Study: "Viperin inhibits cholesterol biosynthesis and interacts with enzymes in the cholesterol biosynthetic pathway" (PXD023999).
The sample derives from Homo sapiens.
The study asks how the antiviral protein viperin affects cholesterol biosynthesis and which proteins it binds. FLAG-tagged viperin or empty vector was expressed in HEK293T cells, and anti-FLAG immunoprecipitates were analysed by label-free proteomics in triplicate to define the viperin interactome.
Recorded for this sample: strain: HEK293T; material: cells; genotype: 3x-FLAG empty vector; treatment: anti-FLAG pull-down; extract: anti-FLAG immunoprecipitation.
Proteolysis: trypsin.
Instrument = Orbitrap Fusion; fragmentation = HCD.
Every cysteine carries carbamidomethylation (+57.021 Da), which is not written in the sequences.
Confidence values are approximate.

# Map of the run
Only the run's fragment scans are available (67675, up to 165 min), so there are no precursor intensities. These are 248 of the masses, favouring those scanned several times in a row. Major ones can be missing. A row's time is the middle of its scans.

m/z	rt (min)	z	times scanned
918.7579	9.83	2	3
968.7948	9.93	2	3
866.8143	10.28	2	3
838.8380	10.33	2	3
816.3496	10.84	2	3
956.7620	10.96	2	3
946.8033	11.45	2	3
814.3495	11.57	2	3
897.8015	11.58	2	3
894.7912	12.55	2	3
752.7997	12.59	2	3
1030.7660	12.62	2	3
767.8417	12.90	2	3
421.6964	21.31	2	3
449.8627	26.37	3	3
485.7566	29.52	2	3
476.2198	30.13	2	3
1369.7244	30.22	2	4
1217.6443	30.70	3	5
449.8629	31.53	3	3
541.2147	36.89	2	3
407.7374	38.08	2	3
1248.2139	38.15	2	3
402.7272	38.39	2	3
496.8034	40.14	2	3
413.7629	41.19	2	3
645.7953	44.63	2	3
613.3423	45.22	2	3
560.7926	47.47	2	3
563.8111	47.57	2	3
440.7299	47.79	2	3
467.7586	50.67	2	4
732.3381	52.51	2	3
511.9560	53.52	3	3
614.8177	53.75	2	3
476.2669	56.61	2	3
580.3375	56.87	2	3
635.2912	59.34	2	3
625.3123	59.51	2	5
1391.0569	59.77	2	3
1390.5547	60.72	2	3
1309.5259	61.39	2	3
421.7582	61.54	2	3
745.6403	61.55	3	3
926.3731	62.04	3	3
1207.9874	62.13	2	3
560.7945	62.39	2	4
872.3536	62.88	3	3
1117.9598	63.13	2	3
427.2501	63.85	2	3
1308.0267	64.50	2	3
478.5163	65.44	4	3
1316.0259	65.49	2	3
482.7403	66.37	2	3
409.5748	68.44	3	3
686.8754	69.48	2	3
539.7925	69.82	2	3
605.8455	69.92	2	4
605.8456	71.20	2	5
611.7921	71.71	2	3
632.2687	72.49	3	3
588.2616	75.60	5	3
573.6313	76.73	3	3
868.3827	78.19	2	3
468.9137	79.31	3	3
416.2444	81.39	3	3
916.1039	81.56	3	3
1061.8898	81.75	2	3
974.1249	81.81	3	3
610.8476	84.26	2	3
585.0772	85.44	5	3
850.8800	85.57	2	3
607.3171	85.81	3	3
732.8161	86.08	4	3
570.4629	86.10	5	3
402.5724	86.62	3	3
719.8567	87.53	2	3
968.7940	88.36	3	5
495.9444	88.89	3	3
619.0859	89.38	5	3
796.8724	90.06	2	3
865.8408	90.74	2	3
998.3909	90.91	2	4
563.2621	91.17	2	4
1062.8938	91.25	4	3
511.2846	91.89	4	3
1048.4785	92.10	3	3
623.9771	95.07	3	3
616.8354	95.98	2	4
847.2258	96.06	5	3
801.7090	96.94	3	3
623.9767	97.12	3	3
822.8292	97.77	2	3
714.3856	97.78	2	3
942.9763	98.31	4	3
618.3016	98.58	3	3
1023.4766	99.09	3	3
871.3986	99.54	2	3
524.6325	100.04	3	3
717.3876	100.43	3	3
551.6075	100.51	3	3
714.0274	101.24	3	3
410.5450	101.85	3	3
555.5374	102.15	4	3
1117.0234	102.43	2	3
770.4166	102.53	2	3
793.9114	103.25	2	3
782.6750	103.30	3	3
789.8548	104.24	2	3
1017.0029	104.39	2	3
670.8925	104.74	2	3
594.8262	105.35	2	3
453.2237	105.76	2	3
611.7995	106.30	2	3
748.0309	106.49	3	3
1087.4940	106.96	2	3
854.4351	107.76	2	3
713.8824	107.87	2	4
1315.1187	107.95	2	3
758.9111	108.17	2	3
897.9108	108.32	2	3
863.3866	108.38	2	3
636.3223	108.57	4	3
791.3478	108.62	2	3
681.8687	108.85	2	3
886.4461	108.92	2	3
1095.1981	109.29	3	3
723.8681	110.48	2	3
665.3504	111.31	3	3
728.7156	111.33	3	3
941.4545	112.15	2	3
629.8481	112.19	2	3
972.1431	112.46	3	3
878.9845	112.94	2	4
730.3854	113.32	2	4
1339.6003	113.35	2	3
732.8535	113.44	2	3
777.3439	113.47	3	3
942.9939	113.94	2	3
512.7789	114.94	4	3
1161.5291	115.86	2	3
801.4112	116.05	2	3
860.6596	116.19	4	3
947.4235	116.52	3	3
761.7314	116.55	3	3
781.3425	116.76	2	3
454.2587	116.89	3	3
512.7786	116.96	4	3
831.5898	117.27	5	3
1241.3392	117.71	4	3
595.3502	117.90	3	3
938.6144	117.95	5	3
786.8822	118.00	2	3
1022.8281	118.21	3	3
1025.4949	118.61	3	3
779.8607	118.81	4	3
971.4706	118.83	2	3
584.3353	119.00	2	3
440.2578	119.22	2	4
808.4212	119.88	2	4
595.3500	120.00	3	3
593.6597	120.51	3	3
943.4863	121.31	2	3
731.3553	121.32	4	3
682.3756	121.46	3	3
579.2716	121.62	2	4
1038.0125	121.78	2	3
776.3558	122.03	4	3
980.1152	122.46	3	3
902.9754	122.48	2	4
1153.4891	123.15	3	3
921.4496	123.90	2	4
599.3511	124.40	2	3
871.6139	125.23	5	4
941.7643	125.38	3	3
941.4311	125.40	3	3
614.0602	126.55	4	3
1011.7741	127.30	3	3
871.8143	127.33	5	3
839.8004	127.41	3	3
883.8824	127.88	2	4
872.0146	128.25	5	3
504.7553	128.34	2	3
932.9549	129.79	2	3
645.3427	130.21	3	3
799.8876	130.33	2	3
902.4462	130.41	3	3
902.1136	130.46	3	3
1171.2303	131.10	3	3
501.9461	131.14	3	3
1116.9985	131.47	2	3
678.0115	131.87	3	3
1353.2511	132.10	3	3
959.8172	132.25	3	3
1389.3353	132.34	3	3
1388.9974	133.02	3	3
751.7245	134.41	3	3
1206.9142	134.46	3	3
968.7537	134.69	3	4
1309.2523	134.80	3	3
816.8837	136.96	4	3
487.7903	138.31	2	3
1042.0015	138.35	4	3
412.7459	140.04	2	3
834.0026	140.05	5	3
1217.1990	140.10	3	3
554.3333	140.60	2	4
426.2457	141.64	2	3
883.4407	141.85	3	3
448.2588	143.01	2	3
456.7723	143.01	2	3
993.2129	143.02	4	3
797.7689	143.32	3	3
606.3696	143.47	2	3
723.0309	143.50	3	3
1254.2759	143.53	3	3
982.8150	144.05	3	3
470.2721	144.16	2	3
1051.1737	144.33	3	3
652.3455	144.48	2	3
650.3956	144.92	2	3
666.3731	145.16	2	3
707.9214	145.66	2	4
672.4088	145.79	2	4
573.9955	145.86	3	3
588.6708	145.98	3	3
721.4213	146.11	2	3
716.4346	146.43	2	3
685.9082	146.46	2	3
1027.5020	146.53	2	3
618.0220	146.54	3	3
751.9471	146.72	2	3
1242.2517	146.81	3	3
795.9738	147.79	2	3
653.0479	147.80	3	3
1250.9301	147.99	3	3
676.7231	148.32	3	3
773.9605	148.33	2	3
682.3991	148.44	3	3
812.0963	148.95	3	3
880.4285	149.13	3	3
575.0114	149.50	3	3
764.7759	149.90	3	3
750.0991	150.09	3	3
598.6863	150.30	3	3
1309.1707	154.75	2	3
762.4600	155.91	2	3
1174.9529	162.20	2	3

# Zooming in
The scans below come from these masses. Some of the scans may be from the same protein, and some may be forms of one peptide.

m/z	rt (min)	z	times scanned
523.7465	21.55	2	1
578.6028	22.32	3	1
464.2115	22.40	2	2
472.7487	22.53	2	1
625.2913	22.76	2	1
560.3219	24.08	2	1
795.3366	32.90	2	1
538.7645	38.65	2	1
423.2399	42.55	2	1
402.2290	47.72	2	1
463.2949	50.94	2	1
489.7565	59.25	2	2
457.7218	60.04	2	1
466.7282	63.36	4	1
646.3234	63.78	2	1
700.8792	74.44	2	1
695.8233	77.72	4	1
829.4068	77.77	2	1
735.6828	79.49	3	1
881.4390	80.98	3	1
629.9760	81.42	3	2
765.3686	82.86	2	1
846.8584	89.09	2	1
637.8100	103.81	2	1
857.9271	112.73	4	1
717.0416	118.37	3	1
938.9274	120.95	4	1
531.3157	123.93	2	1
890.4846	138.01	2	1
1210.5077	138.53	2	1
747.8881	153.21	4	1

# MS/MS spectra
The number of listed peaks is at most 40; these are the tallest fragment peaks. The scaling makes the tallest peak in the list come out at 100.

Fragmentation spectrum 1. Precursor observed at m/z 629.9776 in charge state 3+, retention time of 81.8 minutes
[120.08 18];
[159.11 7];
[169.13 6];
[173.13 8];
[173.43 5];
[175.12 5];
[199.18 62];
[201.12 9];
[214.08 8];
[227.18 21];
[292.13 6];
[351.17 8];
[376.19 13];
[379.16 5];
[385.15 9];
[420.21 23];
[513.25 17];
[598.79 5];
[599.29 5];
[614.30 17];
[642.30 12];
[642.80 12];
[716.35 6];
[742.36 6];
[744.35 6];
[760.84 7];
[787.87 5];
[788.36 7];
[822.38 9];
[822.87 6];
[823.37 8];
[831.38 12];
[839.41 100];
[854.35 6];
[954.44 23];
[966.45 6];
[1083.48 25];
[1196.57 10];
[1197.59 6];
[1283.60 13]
Candidate sequences:
  LLSSGFSLEDPQTHSNR [99%]
Explained peaks: 839.41: y7, 199.18: a2, 1083.48: y9, 954.44: y8, 420.21: y7(2+), 227.18: b2, 120.08: imm(F), 614.30: y5, 513.25: y4, 1283.60: y11, 376.19: y3, 831.38: y15(2+), 642.80: y11(2+)+i, 642.30: y11(2+), 1196.57: y10, 201.12: int. LS, 822.38: y7-NH3, 823.37: y15-NH3(2+)+i, 173.13: int. LS-CO, 788.36: y14(2+)+i, 744.35: y13(2+), 742.36: y6, 292.13: int. SGF, 822.87: y15-NH3(2+), 175.12: y1, 599.29: y10(2+)+i, 787.87: y14(2+), 598.79: y10(2+), 379.16: int. SSGF

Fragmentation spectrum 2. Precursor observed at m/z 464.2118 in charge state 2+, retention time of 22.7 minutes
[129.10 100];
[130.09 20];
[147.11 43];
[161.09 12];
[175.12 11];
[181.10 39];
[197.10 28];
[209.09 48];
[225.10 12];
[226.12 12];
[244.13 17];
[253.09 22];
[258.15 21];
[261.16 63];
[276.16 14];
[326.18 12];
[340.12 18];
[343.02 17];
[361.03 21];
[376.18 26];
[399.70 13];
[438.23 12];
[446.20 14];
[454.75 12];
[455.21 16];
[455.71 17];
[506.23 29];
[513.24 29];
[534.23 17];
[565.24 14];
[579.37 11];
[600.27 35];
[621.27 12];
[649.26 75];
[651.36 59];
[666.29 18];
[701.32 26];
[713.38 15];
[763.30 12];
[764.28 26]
Candidate sequences:
  EPTSHDNK [99%]
Explained peaks: 129.10: y1-H2O, 649.26: b6-H2O, 261.16: y2, 209.09: b2-H2O, 147.11: y1, 600.27: y5, 513.24: y4, 197.10: int. SH-CO, 764.28: b7-NH3, 376.18: y3, 701.32: y6, 253.09: int. HD, 130.09: y1-NH3, 340.12: int. SHD, 244.13: y2-NH3, 455.71: precursor-NH3(2+), 534.23: b5-H2O, 455.21: precursor-H2O(2+), 225.10: int. SH, 763.30: b7-H2O

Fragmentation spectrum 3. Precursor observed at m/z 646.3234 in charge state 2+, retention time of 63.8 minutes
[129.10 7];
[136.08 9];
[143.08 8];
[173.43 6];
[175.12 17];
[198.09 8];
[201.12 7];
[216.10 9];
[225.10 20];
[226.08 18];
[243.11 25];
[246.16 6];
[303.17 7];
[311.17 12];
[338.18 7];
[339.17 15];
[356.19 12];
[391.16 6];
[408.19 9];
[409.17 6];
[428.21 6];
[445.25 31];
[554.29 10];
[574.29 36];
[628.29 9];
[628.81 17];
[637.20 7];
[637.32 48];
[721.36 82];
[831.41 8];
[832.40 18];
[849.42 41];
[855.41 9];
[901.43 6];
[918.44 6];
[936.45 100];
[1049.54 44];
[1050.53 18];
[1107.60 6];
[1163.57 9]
Candidate sequences:
  QNLSQFEAQAR [99%]
Explained peaks: 936.45: y8, 721.36: y6, 637.32: precursor-H2O(2+), 1049.54: y9, 849.42: y7, 574.29: y5, 445.25: y4, 243.11: b2, 225.10: b2-H2O, 832.40: y7-NH3, 226.08: b2-NH3, 175.12: y1, 339.17: b3-NH3, 356.19: b3, 1163.57: y10, 216.10: int. SQ, 198.09: int. SQ-H2O, 831.41: y7-H2O, 201.12: int. LS, 338.18: b3-H2O, 918.44: b8, 246.16: y2

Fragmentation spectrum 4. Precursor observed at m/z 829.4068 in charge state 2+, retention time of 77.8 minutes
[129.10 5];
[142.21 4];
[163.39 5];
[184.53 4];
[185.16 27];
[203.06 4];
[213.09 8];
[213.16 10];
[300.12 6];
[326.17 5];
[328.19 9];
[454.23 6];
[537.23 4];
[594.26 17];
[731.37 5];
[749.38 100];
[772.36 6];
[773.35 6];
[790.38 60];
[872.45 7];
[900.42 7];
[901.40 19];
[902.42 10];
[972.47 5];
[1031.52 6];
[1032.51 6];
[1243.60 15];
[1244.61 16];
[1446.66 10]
Candidate sequences:
  LVDSPDIQPVGTCEK [99%]
Explained peaks: 790.38: y7, 185.16: a2, 901.40: y8-NH3, 594.26: y5, 1244.61: y11+i, 1243.60: y11, 213.16: b2, 328.19: b3, 213.09: int. PD, 900.42: y8-H2O, 773.35: y7-NH3, 454.23: int. PDIQ, 1031.52: y9, 300.12: int. DSP, 772.36: y7-H2O, 129.10: y1-H2O, 326.17: int. PDI, 537.23: y4

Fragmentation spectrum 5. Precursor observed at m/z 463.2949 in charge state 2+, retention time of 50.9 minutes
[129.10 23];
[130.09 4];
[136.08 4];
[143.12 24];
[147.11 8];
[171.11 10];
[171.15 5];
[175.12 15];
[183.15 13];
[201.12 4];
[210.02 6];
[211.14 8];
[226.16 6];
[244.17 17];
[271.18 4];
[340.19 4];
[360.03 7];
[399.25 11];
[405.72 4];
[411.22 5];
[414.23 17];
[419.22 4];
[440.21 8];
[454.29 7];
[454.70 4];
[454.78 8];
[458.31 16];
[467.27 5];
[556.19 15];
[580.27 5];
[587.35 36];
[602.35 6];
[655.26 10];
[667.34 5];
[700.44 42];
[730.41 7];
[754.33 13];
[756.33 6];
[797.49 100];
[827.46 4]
Candidate sequences:
  KPLEAVLR [99%]
Explained peaks: 797.49: y7, 700.44: y6, 587.35: y5, 143.12: int. AV-CO, 458.31: y4, 175.12: y1, 183.15: int. PL-CO, 399.25: y7(2+), 171.11: int. AV, 211.14: int. PL, 454.78: precursor-NH3(2+), 454.29: precursor-H2O(2+), 226.16: b2, 411.22: int. PLEA, 271.18: y2-NH3, 340.19: int. PLE

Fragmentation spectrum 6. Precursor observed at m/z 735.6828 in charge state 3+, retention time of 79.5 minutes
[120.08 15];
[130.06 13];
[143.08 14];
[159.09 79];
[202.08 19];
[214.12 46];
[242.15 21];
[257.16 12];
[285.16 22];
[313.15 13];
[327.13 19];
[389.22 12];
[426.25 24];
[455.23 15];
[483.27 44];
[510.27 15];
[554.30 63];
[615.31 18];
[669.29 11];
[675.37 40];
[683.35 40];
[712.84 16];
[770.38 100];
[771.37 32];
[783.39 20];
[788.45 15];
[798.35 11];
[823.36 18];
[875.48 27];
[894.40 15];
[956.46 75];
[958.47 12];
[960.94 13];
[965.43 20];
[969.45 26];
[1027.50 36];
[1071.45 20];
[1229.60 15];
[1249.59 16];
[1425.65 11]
Candidate sequences:
  AAAAPGASPSPGGDAAWSEAGPGPR [99%]
Explained peaks: 770.38: y8, 159.09: imm(W), 956.46: y9, 554.30: y6, 214.12: b3, 483.27: y5, 683.35: y7, 1027.50: y10, 426.25: y4, 285.16: b4, 327.13: int. PGGD, 1249.59: b16, 712.84: y15(2+), 510.27: b7, 143.08: b2, 313.15: int. PGAS, 960.94: y21(2+), 257.16: a4

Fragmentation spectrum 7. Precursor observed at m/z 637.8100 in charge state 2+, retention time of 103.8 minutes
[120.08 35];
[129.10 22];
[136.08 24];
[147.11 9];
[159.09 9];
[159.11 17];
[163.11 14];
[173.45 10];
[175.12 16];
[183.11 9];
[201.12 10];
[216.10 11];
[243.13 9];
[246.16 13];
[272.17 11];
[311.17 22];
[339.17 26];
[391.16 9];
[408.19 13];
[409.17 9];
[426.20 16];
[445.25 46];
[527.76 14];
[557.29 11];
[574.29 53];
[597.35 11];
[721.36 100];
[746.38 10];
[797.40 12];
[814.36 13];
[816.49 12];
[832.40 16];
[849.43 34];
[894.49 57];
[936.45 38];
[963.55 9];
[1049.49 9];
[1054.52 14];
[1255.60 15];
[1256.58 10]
Relative to scan 3, the neutral mass is about 17.03 Da lighter. Recurring here: scan 3's y1, y2, y4, y5, y6, y7 and y8. Shifted by that mass: scan 3's b3 to 339.17.
Candidate sequences:
  (pyro)-QNLSQFEAQAR [99%]
Explained peaks: 721.36: y6, 574.29: y5, 445.25: y4, 936.45: y8, 120.08: imm(F), 849.43: y7, 339.17: b3, 311.17: a3, 426.20: b4, 832.40: y7-NH3, 175.12: y1, 408.19: b4-H2O, 246.16: y2, 216.10: int. SQ, 201.12: int. LS, 409.17: b4-NH3, 183.11: int. LS-H2O

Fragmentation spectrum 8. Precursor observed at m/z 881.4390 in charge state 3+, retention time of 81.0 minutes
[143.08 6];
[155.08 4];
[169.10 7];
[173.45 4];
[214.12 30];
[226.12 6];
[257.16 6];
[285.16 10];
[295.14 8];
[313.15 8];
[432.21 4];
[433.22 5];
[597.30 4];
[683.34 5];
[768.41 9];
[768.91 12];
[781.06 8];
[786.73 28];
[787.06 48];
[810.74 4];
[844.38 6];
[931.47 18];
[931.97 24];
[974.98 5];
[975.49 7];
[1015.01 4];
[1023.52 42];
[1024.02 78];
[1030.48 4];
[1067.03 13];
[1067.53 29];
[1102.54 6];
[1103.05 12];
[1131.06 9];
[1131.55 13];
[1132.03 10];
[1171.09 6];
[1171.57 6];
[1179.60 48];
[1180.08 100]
Relative to scan 6, the neutral mass is about 437.27 Da heavier. Recurring here: that scan's b2, b3 and b4. Shifted by that mass, divided by the ion's charge: scan 6's y15(2+) to 931.47 (y19(2+) here), y21(2+) to 1179.60 (y25(2+) here).
Candidate sequences:
  AAAAPGASPSPGGDAAWSEAGPGPRPLAR [90%]
Explained peaks: 1024.02: y21(2+)+i, 1179.60: y25(2+), 1023.52: y21(2+), 214.12: b3, 1067.53: y22(2+)+i, 931.97: y19(2+)+i, 931.47: y19(2+), 1067.03: y22(2+), 768.91: y15(2+)+i, 285.16: b4, 768.41: y15(2+), 1131.06: y24(2+), 313.15: int. PGAS, 975.49: y20(2+)+i, 143.08: b2, 1171.09: y25-NH3(2+), 1102.54: y23(2+), 257.16: a4, 226.12: int. APG, 974.98: y20(2+), 1015.01: y21-NH3(2+), 597.30: b8

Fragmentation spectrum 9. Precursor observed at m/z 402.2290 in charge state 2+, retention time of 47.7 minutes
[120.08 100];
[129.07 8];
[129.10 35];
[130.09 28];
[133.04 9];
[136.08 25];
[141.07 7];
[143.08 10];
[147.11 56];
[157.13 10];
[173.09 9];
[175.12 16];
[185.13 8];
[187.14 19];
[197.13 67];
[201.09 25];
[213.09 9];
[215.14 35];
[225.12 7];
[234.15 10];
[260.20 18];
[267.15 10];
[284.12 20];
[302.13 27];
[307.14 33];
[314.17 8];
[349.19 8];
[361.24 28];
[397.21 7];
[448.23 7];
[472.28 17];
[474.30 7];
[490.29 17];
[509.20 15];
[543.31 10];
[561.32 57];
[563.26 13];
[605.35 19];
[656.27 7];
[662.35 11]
Candidate sequences:
  ELAETIK [99%]
Explained peaks: 561.32: y5, 147.11: y1, 215.14: a2, 129.10: y1-H2O, 130.09: y1-NH3, 361.24: y3, 302.13: int. AET, 284.12: int. AET-H2O, 260.20: y2, 472.28: y4-H2O, 490.29: y4, 543.31: y5-H2O, 314.17: b3, 225.12: b2-H2O

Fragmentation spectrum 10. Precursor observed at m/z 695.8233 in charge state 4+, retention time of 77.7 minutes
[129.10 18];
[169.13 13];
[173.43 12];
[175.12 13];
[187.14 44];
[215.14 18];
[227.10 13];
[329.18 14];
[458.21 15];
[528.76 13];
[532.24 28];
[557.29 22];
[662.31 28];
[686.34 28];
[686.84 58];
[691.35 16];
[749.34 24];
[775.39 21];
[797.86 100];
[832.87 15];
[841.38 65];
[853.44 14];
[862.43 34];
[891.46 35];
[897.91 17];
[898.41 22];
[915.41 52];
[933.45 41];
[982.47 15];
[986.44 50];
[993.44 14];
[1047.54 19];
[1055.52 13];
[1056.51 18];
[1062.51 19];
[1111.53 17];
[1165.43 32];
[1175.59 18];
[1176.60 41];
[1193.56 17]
Candidate sequences:
  KAEDIENDALSPEEQEECKNYLR [99%]
Explained peaks: 797.86: y12(2+), 841.38: y13(2+), 915.41: b8, 986.44: b9, 933.45: y15(2+), 686.34: b6, 532.24: y12(3+), 749.34: y11(2+), 898.41: y14(2+)+i, 557.29: b5, 897.91: y14(2+), 1111.53: y8, 832.87: y13-NH3(2+), 982.47: y7, 458.21: b8(2+), 853.44: y6, 329.18: b3, 227.10: int. PE, 175.12: y1

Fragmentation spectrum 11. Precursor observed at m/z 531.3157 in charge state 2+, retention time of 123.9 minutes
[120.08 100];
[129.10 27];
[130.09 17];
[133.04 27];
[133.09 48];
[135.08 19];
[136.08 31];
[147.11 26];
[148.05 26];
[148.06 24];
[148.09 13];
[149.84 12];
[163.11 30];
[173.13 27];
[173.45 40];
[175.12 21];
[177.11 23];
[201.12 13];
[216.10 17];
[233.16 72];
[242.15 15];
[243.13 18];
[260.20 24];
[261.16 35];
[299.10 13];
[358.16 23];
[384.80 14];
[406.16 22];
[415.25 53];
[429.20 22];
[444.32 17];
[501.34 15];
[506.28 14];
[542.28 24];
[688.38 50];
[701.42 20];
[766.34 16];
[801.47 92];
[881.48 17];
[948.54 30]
Candidate sequences:
  LFIEDLAIK [99%]
Explained peaks: 120.08: imm(F), 801.47: y7, 233.16: a2, 688.38: y6, 261.16: b2, 948.54: y8, 129.10: y1-H2O, 147.11: y1, 260.20: y2, 358.16: int. IED, 429.20: int. EDLA, 243.13: int. IE, 130.09: y1-NH3, 444.32: y4

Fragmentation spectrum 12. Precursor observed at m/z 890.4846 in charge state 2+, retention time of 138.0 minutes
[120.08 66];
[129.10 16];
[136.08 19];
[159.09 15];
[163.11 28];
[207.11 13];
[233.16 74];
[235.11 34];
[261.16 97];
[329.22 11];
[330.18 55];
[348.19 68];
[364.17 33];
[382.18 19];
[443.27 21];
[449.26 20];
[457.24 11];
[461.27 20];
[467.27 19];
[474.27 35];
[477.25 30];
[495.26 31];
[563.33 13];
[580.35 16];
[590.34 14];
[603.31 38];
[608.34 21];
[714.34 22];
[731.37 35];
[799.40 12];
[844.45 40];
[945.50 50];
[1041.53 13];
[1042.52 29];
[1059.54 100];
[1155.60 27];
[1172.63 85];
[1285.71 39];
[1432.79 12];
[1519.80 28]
Candidate sequences:
  IFSFLLNTLQENVNK [99%]
Explained peaks: 1059.54: y9, 261.16: b2, 1172.63: y10, 233.16: a2, 348.19: b3, 120.08: imm(F), 330.18: b3-H2O, 945.50: y8, 844.45: y7, 1285.71: y11, 603.31: y5, 474.27: y4, 731.37: y6, 235.11: int. FS, 364.17: int. FSF-H2O, 495.26: b4, 477.25: b4-H2O, 1042.52: y9-NH3, 1519.80: b13, 1155.60: y10-NH3, 714.34: y6-NH3, 608.34: b5, 461.27: int. SFLL, 382.18: int. FSF, 467.27: a4, 129.10: y1-H2O, 580.35: a5, 590.34: b5-H2O, 207.11: int. FS-CO, 1041.53: y9-H2O, 1432.79: y12, 457.24: y4-NH3

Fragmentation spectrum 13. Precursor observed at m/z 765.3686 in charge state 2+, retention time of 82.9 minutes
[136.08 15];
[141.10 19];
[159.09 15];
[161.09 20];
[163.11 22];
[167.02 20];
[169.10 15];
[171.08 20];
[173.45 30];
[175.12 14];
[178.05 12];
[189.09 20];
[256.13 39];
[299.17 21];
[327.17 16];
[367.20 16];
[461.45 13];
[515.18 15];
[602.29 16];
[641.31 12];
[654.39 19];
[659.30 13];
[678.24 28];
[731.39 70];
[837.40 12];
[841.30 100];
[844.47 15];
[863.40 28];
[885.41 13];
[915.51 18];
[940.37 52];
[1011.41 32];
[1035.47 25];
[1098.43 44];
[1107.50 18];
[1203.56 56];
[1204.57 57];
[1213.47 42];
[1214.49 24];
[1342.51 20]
Candidate sequences:
  TGPAPATAGFYEYGK [90%]
Explained peaks: 1203.56: y11, 256.13: b3, 863.40: y7, 1035.47: y9, 299.17: a4, 367.20: y3, 602.29: y11(2+), 327.17: b4, 136.08: imm(Y), 659.30: y5

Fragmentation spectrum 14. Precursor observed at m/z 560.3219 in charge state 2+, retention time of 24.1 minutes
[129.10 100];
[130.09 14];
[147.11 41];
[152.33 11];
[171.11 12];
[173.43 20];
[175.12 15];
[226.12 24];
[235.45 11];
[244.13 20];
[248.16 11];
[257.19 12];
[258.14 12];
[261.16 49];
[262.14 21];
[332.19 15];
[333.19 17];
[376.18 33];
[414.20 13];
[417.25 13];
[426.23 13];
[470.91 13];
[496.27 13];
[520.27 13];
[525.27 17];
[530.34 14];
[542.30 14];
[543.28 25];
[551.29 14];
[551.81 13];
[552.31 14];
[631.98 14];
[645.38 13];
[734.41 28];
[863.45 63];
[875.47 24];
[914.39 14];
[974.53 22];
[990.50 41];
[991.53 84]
Candidate sequences:
  KKETISTANK [99%]
Explained peaks: 129.10: y1-H2O, 991.53: y9, 863.45: y8, 261.16: y2, 147.11: y1, 734.41: y7, 974.53: y9-NH3, 244.13: y2-NH3, 332.19: y3, 552.31: precursor-NH3(2+)+i, 130.09: y1-NH3, 551.81: precursor-NH3(2+), 496.27: y9(2+), 520.27: y5, 257.19: b2, 258.14: int. KE

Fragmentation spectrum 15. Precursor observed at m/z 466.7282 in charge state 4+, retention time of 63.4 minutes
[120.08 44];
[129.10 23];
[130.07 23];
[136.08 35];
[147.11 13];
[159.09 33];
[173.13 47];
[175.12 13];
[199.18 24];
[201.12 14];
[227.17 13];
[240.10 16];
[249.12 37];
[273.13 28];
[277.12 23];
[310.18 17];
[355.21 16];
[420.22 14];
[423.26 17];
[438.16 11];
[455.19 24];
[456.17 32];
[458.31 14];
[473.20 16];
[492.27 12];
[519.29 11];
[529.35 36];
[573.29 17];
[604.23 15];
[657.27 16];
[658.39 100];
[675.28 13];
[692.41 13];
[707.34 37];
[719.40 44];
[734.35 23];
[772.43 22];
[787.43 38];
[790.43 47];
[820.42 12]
Candidate sequences:
  QQTDMAVNWAGGLHHAK [99%]
Explained peaks: 790.43: y8, 719.40: y7, 159.09: imm(W), 456.17: b4-NH3, 455.19: b4-H2O, 129.10: y1-H2O, 657.27: b6-H2O, 355.21: y3, 240.10: b2-NH3, 473.20: b4, 604.23: b5, 201.12: y2-NH3, 147.11: y1, 675.28: b6, 492.27: y4

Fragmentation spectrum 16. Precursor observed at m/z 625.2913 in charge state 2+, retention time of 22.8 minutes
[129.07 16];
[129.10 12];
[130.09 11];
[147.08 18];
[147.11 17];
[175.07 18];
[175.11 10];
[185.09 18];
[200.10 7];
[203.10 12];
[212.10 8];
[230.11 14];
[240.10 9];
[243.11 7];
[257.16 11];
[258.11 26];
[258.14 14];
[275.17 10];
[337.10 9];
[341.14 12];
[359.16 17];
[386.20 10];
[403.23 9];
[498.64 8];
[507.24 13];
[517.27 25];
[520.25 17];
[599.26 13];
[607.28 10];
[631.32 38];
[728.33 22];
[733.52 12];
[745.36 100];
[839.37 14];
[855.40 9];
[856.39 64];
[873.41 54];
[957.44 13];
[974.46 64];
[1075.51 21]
Candidate sequences:
  SSTTQNNNQQK [99%]
Explained peaks: 745.36: y6, 974.46: y8, 856.39: y7-NH3, 873.41: y7, 258.11: b3-H2O, 517.27: y4, 728.33: y6-NH3, 1075.51: y9, 175.07: b2, 185.09: int. TT-H2O, 147.08: a2, 359.16: b4-H2O, 147.11: y1, 258.14: y2-NH3, 230.11: int. TQ, 957.44: y8-NH3, 203.10: int. TT, 129.10: y1-H2O, 257.16: y2-H2O, 130.09: y1-NH3, 175.11: int. TT-CO, 275.17: y2, 386.20: y3-NH3, 403.23: y3, 212.10: int. TQ-H2O, 243.11: int. QN

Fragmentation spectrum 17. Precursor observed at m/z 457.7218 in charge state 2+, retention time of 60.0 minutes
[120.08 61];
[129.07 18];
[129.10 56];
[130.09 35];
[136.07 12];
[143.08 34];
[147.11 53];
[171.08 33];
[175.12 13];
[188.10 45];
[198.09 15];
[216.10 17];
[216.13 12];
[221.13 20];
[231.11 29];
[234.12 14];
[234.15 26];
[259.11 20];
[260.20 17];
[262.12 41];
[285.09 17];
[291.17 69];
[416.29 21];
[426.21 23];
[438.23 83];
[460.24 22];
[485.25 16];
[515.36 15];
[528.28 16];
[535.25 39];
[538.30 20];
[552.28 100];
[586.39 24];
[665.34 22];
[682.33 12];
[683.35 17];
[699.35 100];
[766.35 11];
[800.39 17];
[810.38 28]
Candidate sequences:
  NTFNFGSK [99%]
Explained peaks: 552.28: y5, 699.35: y6, 438.23: y4, 291.17: y3, 120.08: imm(F), 129.10: y1-H2O, 147.11: y1, 188.10: a2, 262.12: int. FN, 535.25: y5-NH3, 130.09: y1-NH3, 234.15: y2, 800.39: y7, 216.10: b2, 198.09: b2-H2O, 234.12: int. FN-CO, 216.13: y2-H2O

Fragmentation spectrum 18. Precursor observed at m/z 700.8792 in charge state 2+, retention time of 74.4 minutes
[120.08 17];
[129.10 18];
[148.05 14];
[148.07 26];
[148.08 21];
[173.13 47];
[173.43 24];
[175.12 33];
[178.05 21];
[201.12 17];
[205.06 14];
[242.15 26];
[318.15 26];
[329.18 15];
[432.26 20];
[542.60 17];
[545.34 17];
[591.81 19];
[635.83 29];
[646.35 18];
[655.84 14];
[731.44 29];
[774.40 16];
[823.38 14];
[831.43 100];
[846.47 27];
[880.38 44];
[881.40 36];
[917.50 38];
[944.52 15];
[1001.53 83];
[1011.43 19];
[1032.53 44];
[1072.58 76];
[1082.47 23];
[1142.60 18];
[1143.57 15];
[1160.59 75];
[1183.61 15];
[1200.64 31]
Candidate sequences:
  TVQAGLGQADALTR [99%]
Explained peaks: 831.43: y8, 1001.53: y10, 1072.58: y11, 173.13: a2, 175.12: y1, 1200.64: y12, 591.81: y12-H2O(2+), 646.35: y6, 201.12: b2, 774.40: y7, 944.52: y9, 329.18: b3, 1183.61: y12-NH3
Probable second peptide in the scan: IQQDADSVITVGR [z=2] - 242.15: b2, 432.26: y4, 731.44: y7, 917.50: y9, 1032.53: y10, 1160.59: y11

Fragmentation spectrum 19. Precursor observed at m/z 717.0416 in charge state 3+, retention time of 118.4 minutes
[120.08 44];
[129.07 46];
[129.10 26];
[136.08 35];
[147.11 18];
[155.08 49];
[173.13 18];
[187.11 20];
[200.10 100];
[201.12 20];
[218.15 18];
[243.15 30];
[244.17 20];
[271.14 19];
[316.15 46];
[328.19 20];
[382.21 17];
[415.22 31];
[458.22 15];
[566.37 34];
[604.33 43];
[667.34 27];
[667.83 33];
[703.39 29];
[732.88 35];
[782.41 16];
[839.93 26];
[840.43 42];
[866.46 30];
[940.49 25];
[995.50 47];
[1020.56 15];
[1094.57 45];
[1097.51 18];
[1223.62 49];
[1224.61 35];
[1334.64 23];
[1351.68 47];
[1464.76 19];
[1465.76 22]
Candidate sequences:
  AGAASLDVIQEVEYVKEEAK [99%]
Explained peaks: 200.10: b3, 1223.62: y10, 995.50: y8, 1351.68: y11, 129.07: b2, 316.15: int. SLD, 1094.57: y9, 604.33: y5, 840.43: y14(2+)+i, 732.88: y12(2+), 136.08: imm(Y), 667.83: y11-NH3(2+), 415.22: int. SLDV, 866.46: y7, 243.15: a4, 703.39: y6, 667.34: b8-H2O, 839.93: y14(2+), 129.10: y1-H2O, 1334.64: y11-NH3, 1465.76: y12+i, 328.19: int. LDV, 201.12: y2-NH3, 271.14: b4, 1464.76: y12, 218.15: y2, 147.11: y1, 782.41: y13(2+), 458.22: y4-H2O

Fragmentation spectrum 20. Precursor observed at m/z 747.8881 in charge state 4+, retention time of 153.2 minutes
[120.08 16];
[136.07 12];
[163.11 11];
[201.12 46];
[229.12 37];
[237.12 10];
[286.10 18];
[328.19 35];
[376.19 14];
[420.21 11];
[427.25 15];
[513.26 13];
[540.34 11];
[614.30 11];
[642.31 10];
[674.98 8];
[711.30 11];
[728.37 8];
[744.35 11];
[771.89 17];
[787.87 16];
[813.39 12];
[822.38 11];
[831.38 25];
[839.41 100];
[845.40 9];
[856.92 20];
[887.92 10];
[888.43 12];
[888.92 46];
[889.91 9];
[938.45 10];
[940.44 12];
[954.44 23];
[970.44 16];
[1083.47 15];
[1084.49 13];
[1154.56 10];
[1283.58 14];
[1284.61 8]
Against scan 1, this peptide measures about 1100.61 Da heavier. The peaks in common include that scan's y7(2+), y8, y9, y11, y11(2+), y13(2+), y14(2+) and y15(2+).
Candidate sequences:
  DLVVLLFETALLSSGFSLEDPQTHSNR [99%]
Explained peaks: 839.41: y7, 201.12: a2, 229.12: b2, 328.19: b3, 831.38: y15(2+), 954.44: y8, 120.08: imm(F), 787.87: y14(2+), 427.25: b4, 1083.47: y9, 1283.58: y11, 376.19: y3, 513.26: y4, 888.43: y16(2+)+i, 614.30: y5, 420.21: y7(2+), 822.38: y7-NH3, 540.34: b5, 744.35: y13(2+), 642.31: y11(2+), 887.92: y16(2+)

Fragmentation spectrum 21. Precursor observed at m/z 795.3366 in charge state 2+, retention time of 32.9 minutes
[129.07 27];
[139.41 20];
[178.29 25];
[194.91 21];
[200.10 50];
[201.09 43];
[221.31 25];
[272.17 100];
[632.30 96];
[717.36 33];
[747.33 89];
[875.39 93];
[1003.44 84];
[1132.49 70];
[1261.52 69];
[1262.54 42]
Candidate sequences:
  GAAEEEQQDSGSEPR [99%]
Explained peaks: 272.17: y2, 632.30: y6, 875.39: y8, 747.33: y7, 1003.44: y9, 1132.49: y10, 1261.52: y11, 200.10: b3, 201.09: int. AE, 129.07: b2

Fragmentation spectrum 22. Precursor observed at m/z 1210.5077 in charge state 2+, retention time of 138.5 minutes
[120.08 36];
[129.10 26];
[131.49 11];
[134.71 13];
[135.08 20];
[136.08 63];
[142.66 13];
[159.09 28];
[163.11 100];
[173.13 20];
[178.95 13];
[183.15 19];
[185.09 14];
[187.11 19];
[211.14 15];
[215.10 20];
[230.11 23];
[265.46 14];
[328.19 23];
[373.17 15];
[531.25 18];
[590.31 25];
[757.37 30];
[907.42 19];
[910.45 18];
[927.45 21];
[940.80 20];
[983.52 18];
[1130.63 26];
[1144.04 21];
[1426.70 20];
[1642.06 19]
Candidate sequences: not identified

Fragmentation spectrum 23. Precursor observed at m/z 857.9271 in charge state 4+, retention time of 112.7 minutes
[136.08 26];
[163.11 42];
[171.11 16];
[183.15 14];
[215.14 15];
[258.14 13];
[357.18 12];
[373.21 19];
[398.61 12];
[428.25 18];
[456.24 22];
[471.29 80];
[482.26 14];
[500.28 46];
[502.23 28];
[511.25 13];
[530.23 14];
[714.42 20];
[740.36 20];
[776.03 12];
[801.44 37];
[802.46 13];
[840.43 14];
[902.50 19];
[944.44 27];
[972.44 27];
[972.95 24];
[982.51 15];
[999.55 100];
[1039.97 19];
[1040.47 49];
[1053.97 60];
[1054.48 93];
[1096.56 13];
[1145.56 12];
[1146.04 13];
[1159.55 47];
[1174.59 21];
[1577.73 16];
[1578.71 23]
Candidate sequences:
  LENVLFGPHDCSHAPPDGYPIIPTSGSVPVQK [90%]
Explained peaks: 999.55: y10, 1054.48: b19(2+)+i, 471.29: y4, 1053.97: b19(2+), 500.28: y10(2+), 801.44: y8, 972.44: b18(2+), 136.08: imm(Y), 456.24: b4, 714.42: y7, 902.50: y9, 428.25: a4, 1577.73: b14, 215.14: a2, 982.51: y10-NH3, 530.23: int. PPDGY, 258.14: y2-NH3, 357.18: b3, 1145.56: y22-NH3(2+)

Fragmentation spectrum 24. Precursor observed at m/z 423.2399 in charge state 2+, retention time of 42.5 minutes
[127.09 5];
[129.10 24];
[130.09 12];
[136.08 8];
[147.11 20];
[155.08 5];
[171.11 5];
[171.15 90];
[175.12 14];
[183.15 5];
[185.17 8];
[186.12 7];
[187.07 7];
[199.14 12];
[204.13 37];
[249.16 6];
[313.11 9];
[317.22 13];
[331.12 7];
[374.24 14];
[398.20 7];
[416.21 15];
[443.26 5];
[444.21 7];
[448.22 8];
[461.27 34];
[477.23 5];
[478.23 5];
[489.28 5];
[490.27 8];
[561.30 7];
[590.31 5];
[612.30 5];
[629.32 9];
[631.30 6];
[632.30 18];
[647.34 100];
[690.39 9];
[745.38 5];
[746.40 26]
Candidate sequences:
  VVEGGSGLK [95%]
Explained peaks: 647.34: y7, 171.15: a2, 461.27: y5, 746.40: y8, 129.10: y1-H2O, 147.11: y1, 317.22: y3, 199.14: b2, 130.09: y1-NH3, 629.32: y7-H2O, 187.07: int. EG, 331.12: int. EGGS, 171.11: int. GL, 443.26: y5-H2O

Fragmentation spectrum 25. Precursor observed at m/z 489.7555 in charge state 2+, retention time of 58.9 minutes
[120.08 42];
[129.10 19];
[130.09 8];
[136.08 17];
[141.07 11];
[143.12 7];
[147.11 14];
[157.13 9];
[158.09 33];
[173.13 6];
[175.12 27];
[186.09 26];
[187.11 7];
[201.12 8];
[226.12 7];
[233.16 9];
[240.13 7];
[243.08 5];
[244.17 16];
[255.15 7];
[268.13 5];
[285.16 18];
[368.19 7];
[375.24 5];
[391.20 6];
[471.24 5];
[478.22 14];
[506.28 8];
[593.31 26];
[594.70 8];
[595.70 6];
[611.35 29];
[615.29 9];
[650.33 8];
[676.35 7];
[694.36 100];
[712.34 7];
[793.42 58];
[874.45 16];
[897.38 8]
Candidate sequences:
  NAVTSMSIR [99%]
Explained peaks: 694.36: y6, 793.42: y7, 158.09: a2, 175.12: y1, 593.31: y5, 186.09: b2, 285.16: b3, 506.28: y4, 201.12: int. VT, 368.19: b4-H2O, 676.35: y6-H2O, 173.13: int. VT-CO, 268.13: b3-NH3, 375.24: y3

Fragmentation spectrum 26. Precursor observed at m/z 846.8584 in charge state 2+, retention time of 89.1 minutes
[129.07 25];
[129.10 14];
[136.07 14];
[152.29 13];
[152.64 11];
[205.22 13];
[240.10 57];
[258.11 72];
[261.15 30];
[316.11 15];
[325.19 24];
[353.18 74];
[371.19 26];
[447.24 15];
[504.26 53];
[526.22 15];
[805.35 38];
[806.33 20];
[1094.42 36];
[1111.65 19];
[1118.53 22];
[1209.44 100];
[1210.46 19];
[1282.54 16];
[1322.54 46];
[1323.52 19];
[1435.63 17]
Candidate sequences:
  EQLLDCEGEDGWNK [99%]
Explained peaks: 1209.44: y10, 353.18: b3-H2O, 258.11: b2, 240.10: b2-H2O, 504.26: y4, 1322.54: y11, 805.35: y7, 1094.42: y9, 261.15: y2, 371.19: b3, 1435.63: y12, 447.24: y3, 316.11: int. EGE, 129.10: y1-H2O

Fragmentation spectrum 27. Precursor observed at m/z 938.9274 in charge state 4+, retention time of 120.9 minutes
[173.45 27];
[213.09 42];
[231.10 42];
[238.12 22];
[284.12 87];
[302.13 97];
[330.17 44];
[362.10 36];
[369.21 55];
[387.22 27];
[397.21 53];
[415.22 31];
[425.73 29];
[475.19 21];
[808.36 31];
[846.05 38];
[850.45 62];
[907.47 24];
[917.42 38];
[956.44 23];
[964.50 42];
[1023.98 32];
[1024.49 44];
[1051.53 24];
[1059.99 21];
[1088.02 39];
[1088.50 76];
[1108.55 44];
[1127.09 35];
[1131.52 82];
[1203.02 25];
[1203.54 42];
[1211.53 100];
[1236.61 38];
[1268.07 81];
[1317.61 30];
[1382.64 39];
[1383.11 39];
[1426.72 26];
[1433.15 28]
Candidate sequences:
  ETAIMDDLTEVLCSGAGGVHSGGSGDGAGSGGPGAQNHVK [90%]
Explained peaks: 1211.53: y28(2+), 302.13: b3, 284.12: b3-H2O, 1131.52: y27(2+), 1268.07: y29(2+), 850.45: y8, 397.21: b4-H2O, 330.17: int. DLT, 1024.49: y24(2+)+i, 1108.55: y12, 213.09: b2-H2O, 964.50: y10, 231.10: b2, 917.42: y21(2+), 1236.61: y14, 362.10: int. MDD, 1023.98: y24(2+), 415.22: b4, 1317.61: y30(2+), 425.73: y8(2+), 387.22: a4, 1203.02: y28-NH3(2+), 907.47: y9, 1051.53: y11, 475.19: int. IMDD

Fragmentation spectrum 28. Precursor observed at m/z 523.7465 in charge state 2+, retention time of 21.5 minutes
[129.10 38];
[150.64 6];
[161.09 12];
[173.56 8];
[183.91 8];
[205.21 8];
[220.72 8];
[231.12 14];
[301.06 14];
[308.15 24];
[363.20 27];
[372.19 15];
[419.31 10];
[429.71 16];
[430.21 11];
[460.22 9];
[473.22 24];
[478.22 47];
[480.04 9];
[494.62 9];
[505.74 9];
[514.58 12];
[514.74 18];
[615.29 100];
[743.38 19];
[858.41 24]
Candidate sequences:
  TSDKHDSTR [99%]
Explained peaks: 615.29: y5, 478.22: y4, 363.20: y3, 308.15: y5(2+), 473.22: y8(2+), 858.41: y7, 743.38: y6, 514.74: precursor-H2O(2+), 429.71: y7(2+), 372.19: y6(2+), 161.09: a2, 460.22: y4-H2O

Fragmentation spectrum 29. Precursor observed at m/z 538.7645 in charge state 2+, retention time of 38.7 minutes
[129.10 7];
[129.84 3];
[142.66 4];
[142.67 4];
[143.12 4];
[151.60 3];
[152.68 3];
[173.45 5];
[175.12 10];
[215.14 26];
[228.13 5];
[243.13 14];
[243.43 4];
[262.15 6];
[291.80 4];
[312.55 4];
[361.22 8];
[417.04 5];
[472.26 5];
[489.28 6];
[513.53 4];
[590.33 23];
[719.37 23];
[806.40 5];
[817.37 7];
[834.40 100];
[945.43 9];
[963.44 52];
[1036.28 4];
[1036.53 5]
Candidate sequences:
  IEDETQVSR [99%]
Explained peaks: 834.40: y7, 963.44: y8, 215.14: a2, 590.33: y5, 719.37: y6, 243.13: b2, 175.12: y1, 945.43: y8-H2O, 361.22: y3, 817.37: y7-NH3, 262.15: y2, 489.28: y4, 472.26: y4-NH3, 228.13: int. QV

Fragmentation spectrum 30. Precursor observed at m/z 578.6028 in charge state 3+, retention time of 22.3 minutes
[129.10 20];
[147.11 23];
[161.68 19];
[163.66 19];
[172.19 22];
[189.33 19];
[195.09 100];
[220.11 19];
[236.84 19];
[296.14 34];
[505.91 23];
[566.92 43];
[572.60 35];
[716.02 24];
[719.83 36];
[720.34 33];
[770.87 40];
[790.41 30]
Candidate sequences:
  GHTHSSAEHDKNQSAK [90%]
Explained peaks: 195.09: b2, 719.83: y13(2+), 572.60: precursor-H2O(3+), 296.14: b3, 790.41: y7, 147.11: y1, 129.10: y1-H2O

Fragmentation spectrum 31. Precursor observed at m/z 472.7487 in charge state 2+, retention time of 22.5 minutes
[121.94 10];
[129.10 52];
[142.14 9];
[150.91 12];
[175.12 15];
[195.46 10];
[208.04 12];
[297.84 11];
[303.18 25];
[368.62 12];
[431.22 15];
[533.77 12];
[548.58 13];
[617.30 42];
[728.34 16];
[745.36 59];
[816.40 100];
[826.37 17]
Candidate sequences:
  KAQANEQR [99%]
Explained peaks: 816.40: y7, 745.36: y6, 617.30: y5, 303.18: y2, 728.34: y6-NH3, 175.12: y1

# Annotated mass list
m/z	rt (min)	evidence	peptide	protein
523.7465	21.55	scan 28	TSDKHDSTR	RBBP6
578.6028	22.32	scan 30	GHTHSSAEHDKNQSAK	SCML2
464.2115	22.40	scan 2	EPTSHDNK	RANBP2
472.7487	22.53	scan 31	KAQANEQR	HIP1
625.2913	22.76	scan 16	SSTTQNNNQQK	CNOT2
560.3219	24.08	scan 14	KKETISTANK	SPC25
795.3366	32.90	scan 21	GAAEEEQQDSGSEPR	DDX41
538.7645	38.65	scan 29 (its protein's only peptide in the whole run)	IEDETQVSR	MED22 (rests on one peptide)
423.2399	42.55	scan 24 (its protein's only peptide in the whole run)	VVEGGSGLK	TMEM64 (rests on one peptide)
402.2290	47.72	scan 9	ELAETIK	MSH6
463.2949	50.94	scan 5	KPLEAVLR	MTA1
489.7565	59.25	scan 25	NAVTSMSIR	HYCC1 (or a close relative)
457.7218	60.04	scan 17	NTFNFGSK	RANBP2
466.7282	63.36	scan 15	QQTDMAVNWAGGLHHAK	HDAC2
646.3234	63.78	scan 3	QNLSQFEAQAR	CPSF7
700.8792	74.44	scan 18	TVQAGLGQADALTR	TARBP1
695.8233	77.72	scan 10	KAEDIENDALSPEEQEECKNYLR	RANBP2
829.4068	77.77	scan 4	LVDSPDIQPVGTCEK	SCML2
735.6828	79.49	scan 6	AAAAPGASPSPGGDAAWSEAGPGPR	MSH6
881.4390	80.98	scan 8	AAAAPGASPSPGGDAAWSEAGPGPRPLAR	MSH6
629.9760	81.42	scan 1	LLSSGFSLEDPQTHSNR	HSP90AB1
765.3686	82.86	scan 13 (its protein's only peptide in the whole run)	TGPAPATAGFYEYGK	RBM20 (rests on one peptide)
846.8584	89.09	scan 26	EQLLDCEGEDGWNK	RANBP2 (or a close relative)
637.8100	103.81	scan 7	(pyro)-QNLSQFEAQAR	CPSF7
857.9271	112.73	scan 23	LENVLFGPHDCSHAPPDGYPIIPTSGSVPVQK	EXOSC10
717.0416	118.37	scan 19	AGAASLDVIQEVEYVKEEAK	DDX41
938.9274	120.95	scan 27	ETAIMDDLTEVLCSGAGGVHSGGSGDGAGSGGPGAQNHVK	MOB2
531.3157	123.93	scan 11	LFIEDLAIK	TARBP1
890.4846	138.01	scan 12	IFSFLLNTLQENVNK	XPO5
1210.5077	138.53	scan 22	unknown	-
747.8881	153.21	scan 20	DLVVLLFETALLSSGFSLEDPQTHSNR	HSP90AB1

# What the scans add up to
- Scans 1 and 20: 2 peptides of Heat shock protein HSP 90-beta (HSP90AB1, P08238). These scans cover residues 653-679 of its 724 residues.
- Scans 2, 10, 17 and 26: 4 peptides of E3 SUMO-protein ligase RanBP2 (RANBP2, P49792). These scans cover residues 136-149, 690-712, 1097-1104 and 1325-1332 of its 3224 residues. 1 of the peptides could also come from a close relative.
- Scans 4 and 30: 2 peptides of Sex comb on midleg-like protein 2 (SCML2, Q9UQR0). These scans cover residues 109-123 and 472-487 of its 700 residues.
- Scans 6, 8 and 9: 3 peptides of DNA mismatch repair protein Msh6 (MSH6, P52701). These scans cover residues 34-62 and 1234-1240 of its 1360 residues.
- Scans 11 and 18: 2 peptides of tRNA (guanosine(18)-2'-O)-methyltransferase TARBP1 (TARBP1, Q13395). These scans cover residues 268-281 and 1136-1144 of its 1621 residues.
- Scans 19 and 21: 2 peptides of Probable ATP-dependent RNA helicase DDX41 (DDX41, Q9UJV9). These scans cover residues 57-71 and 401-420 of its 622 residues.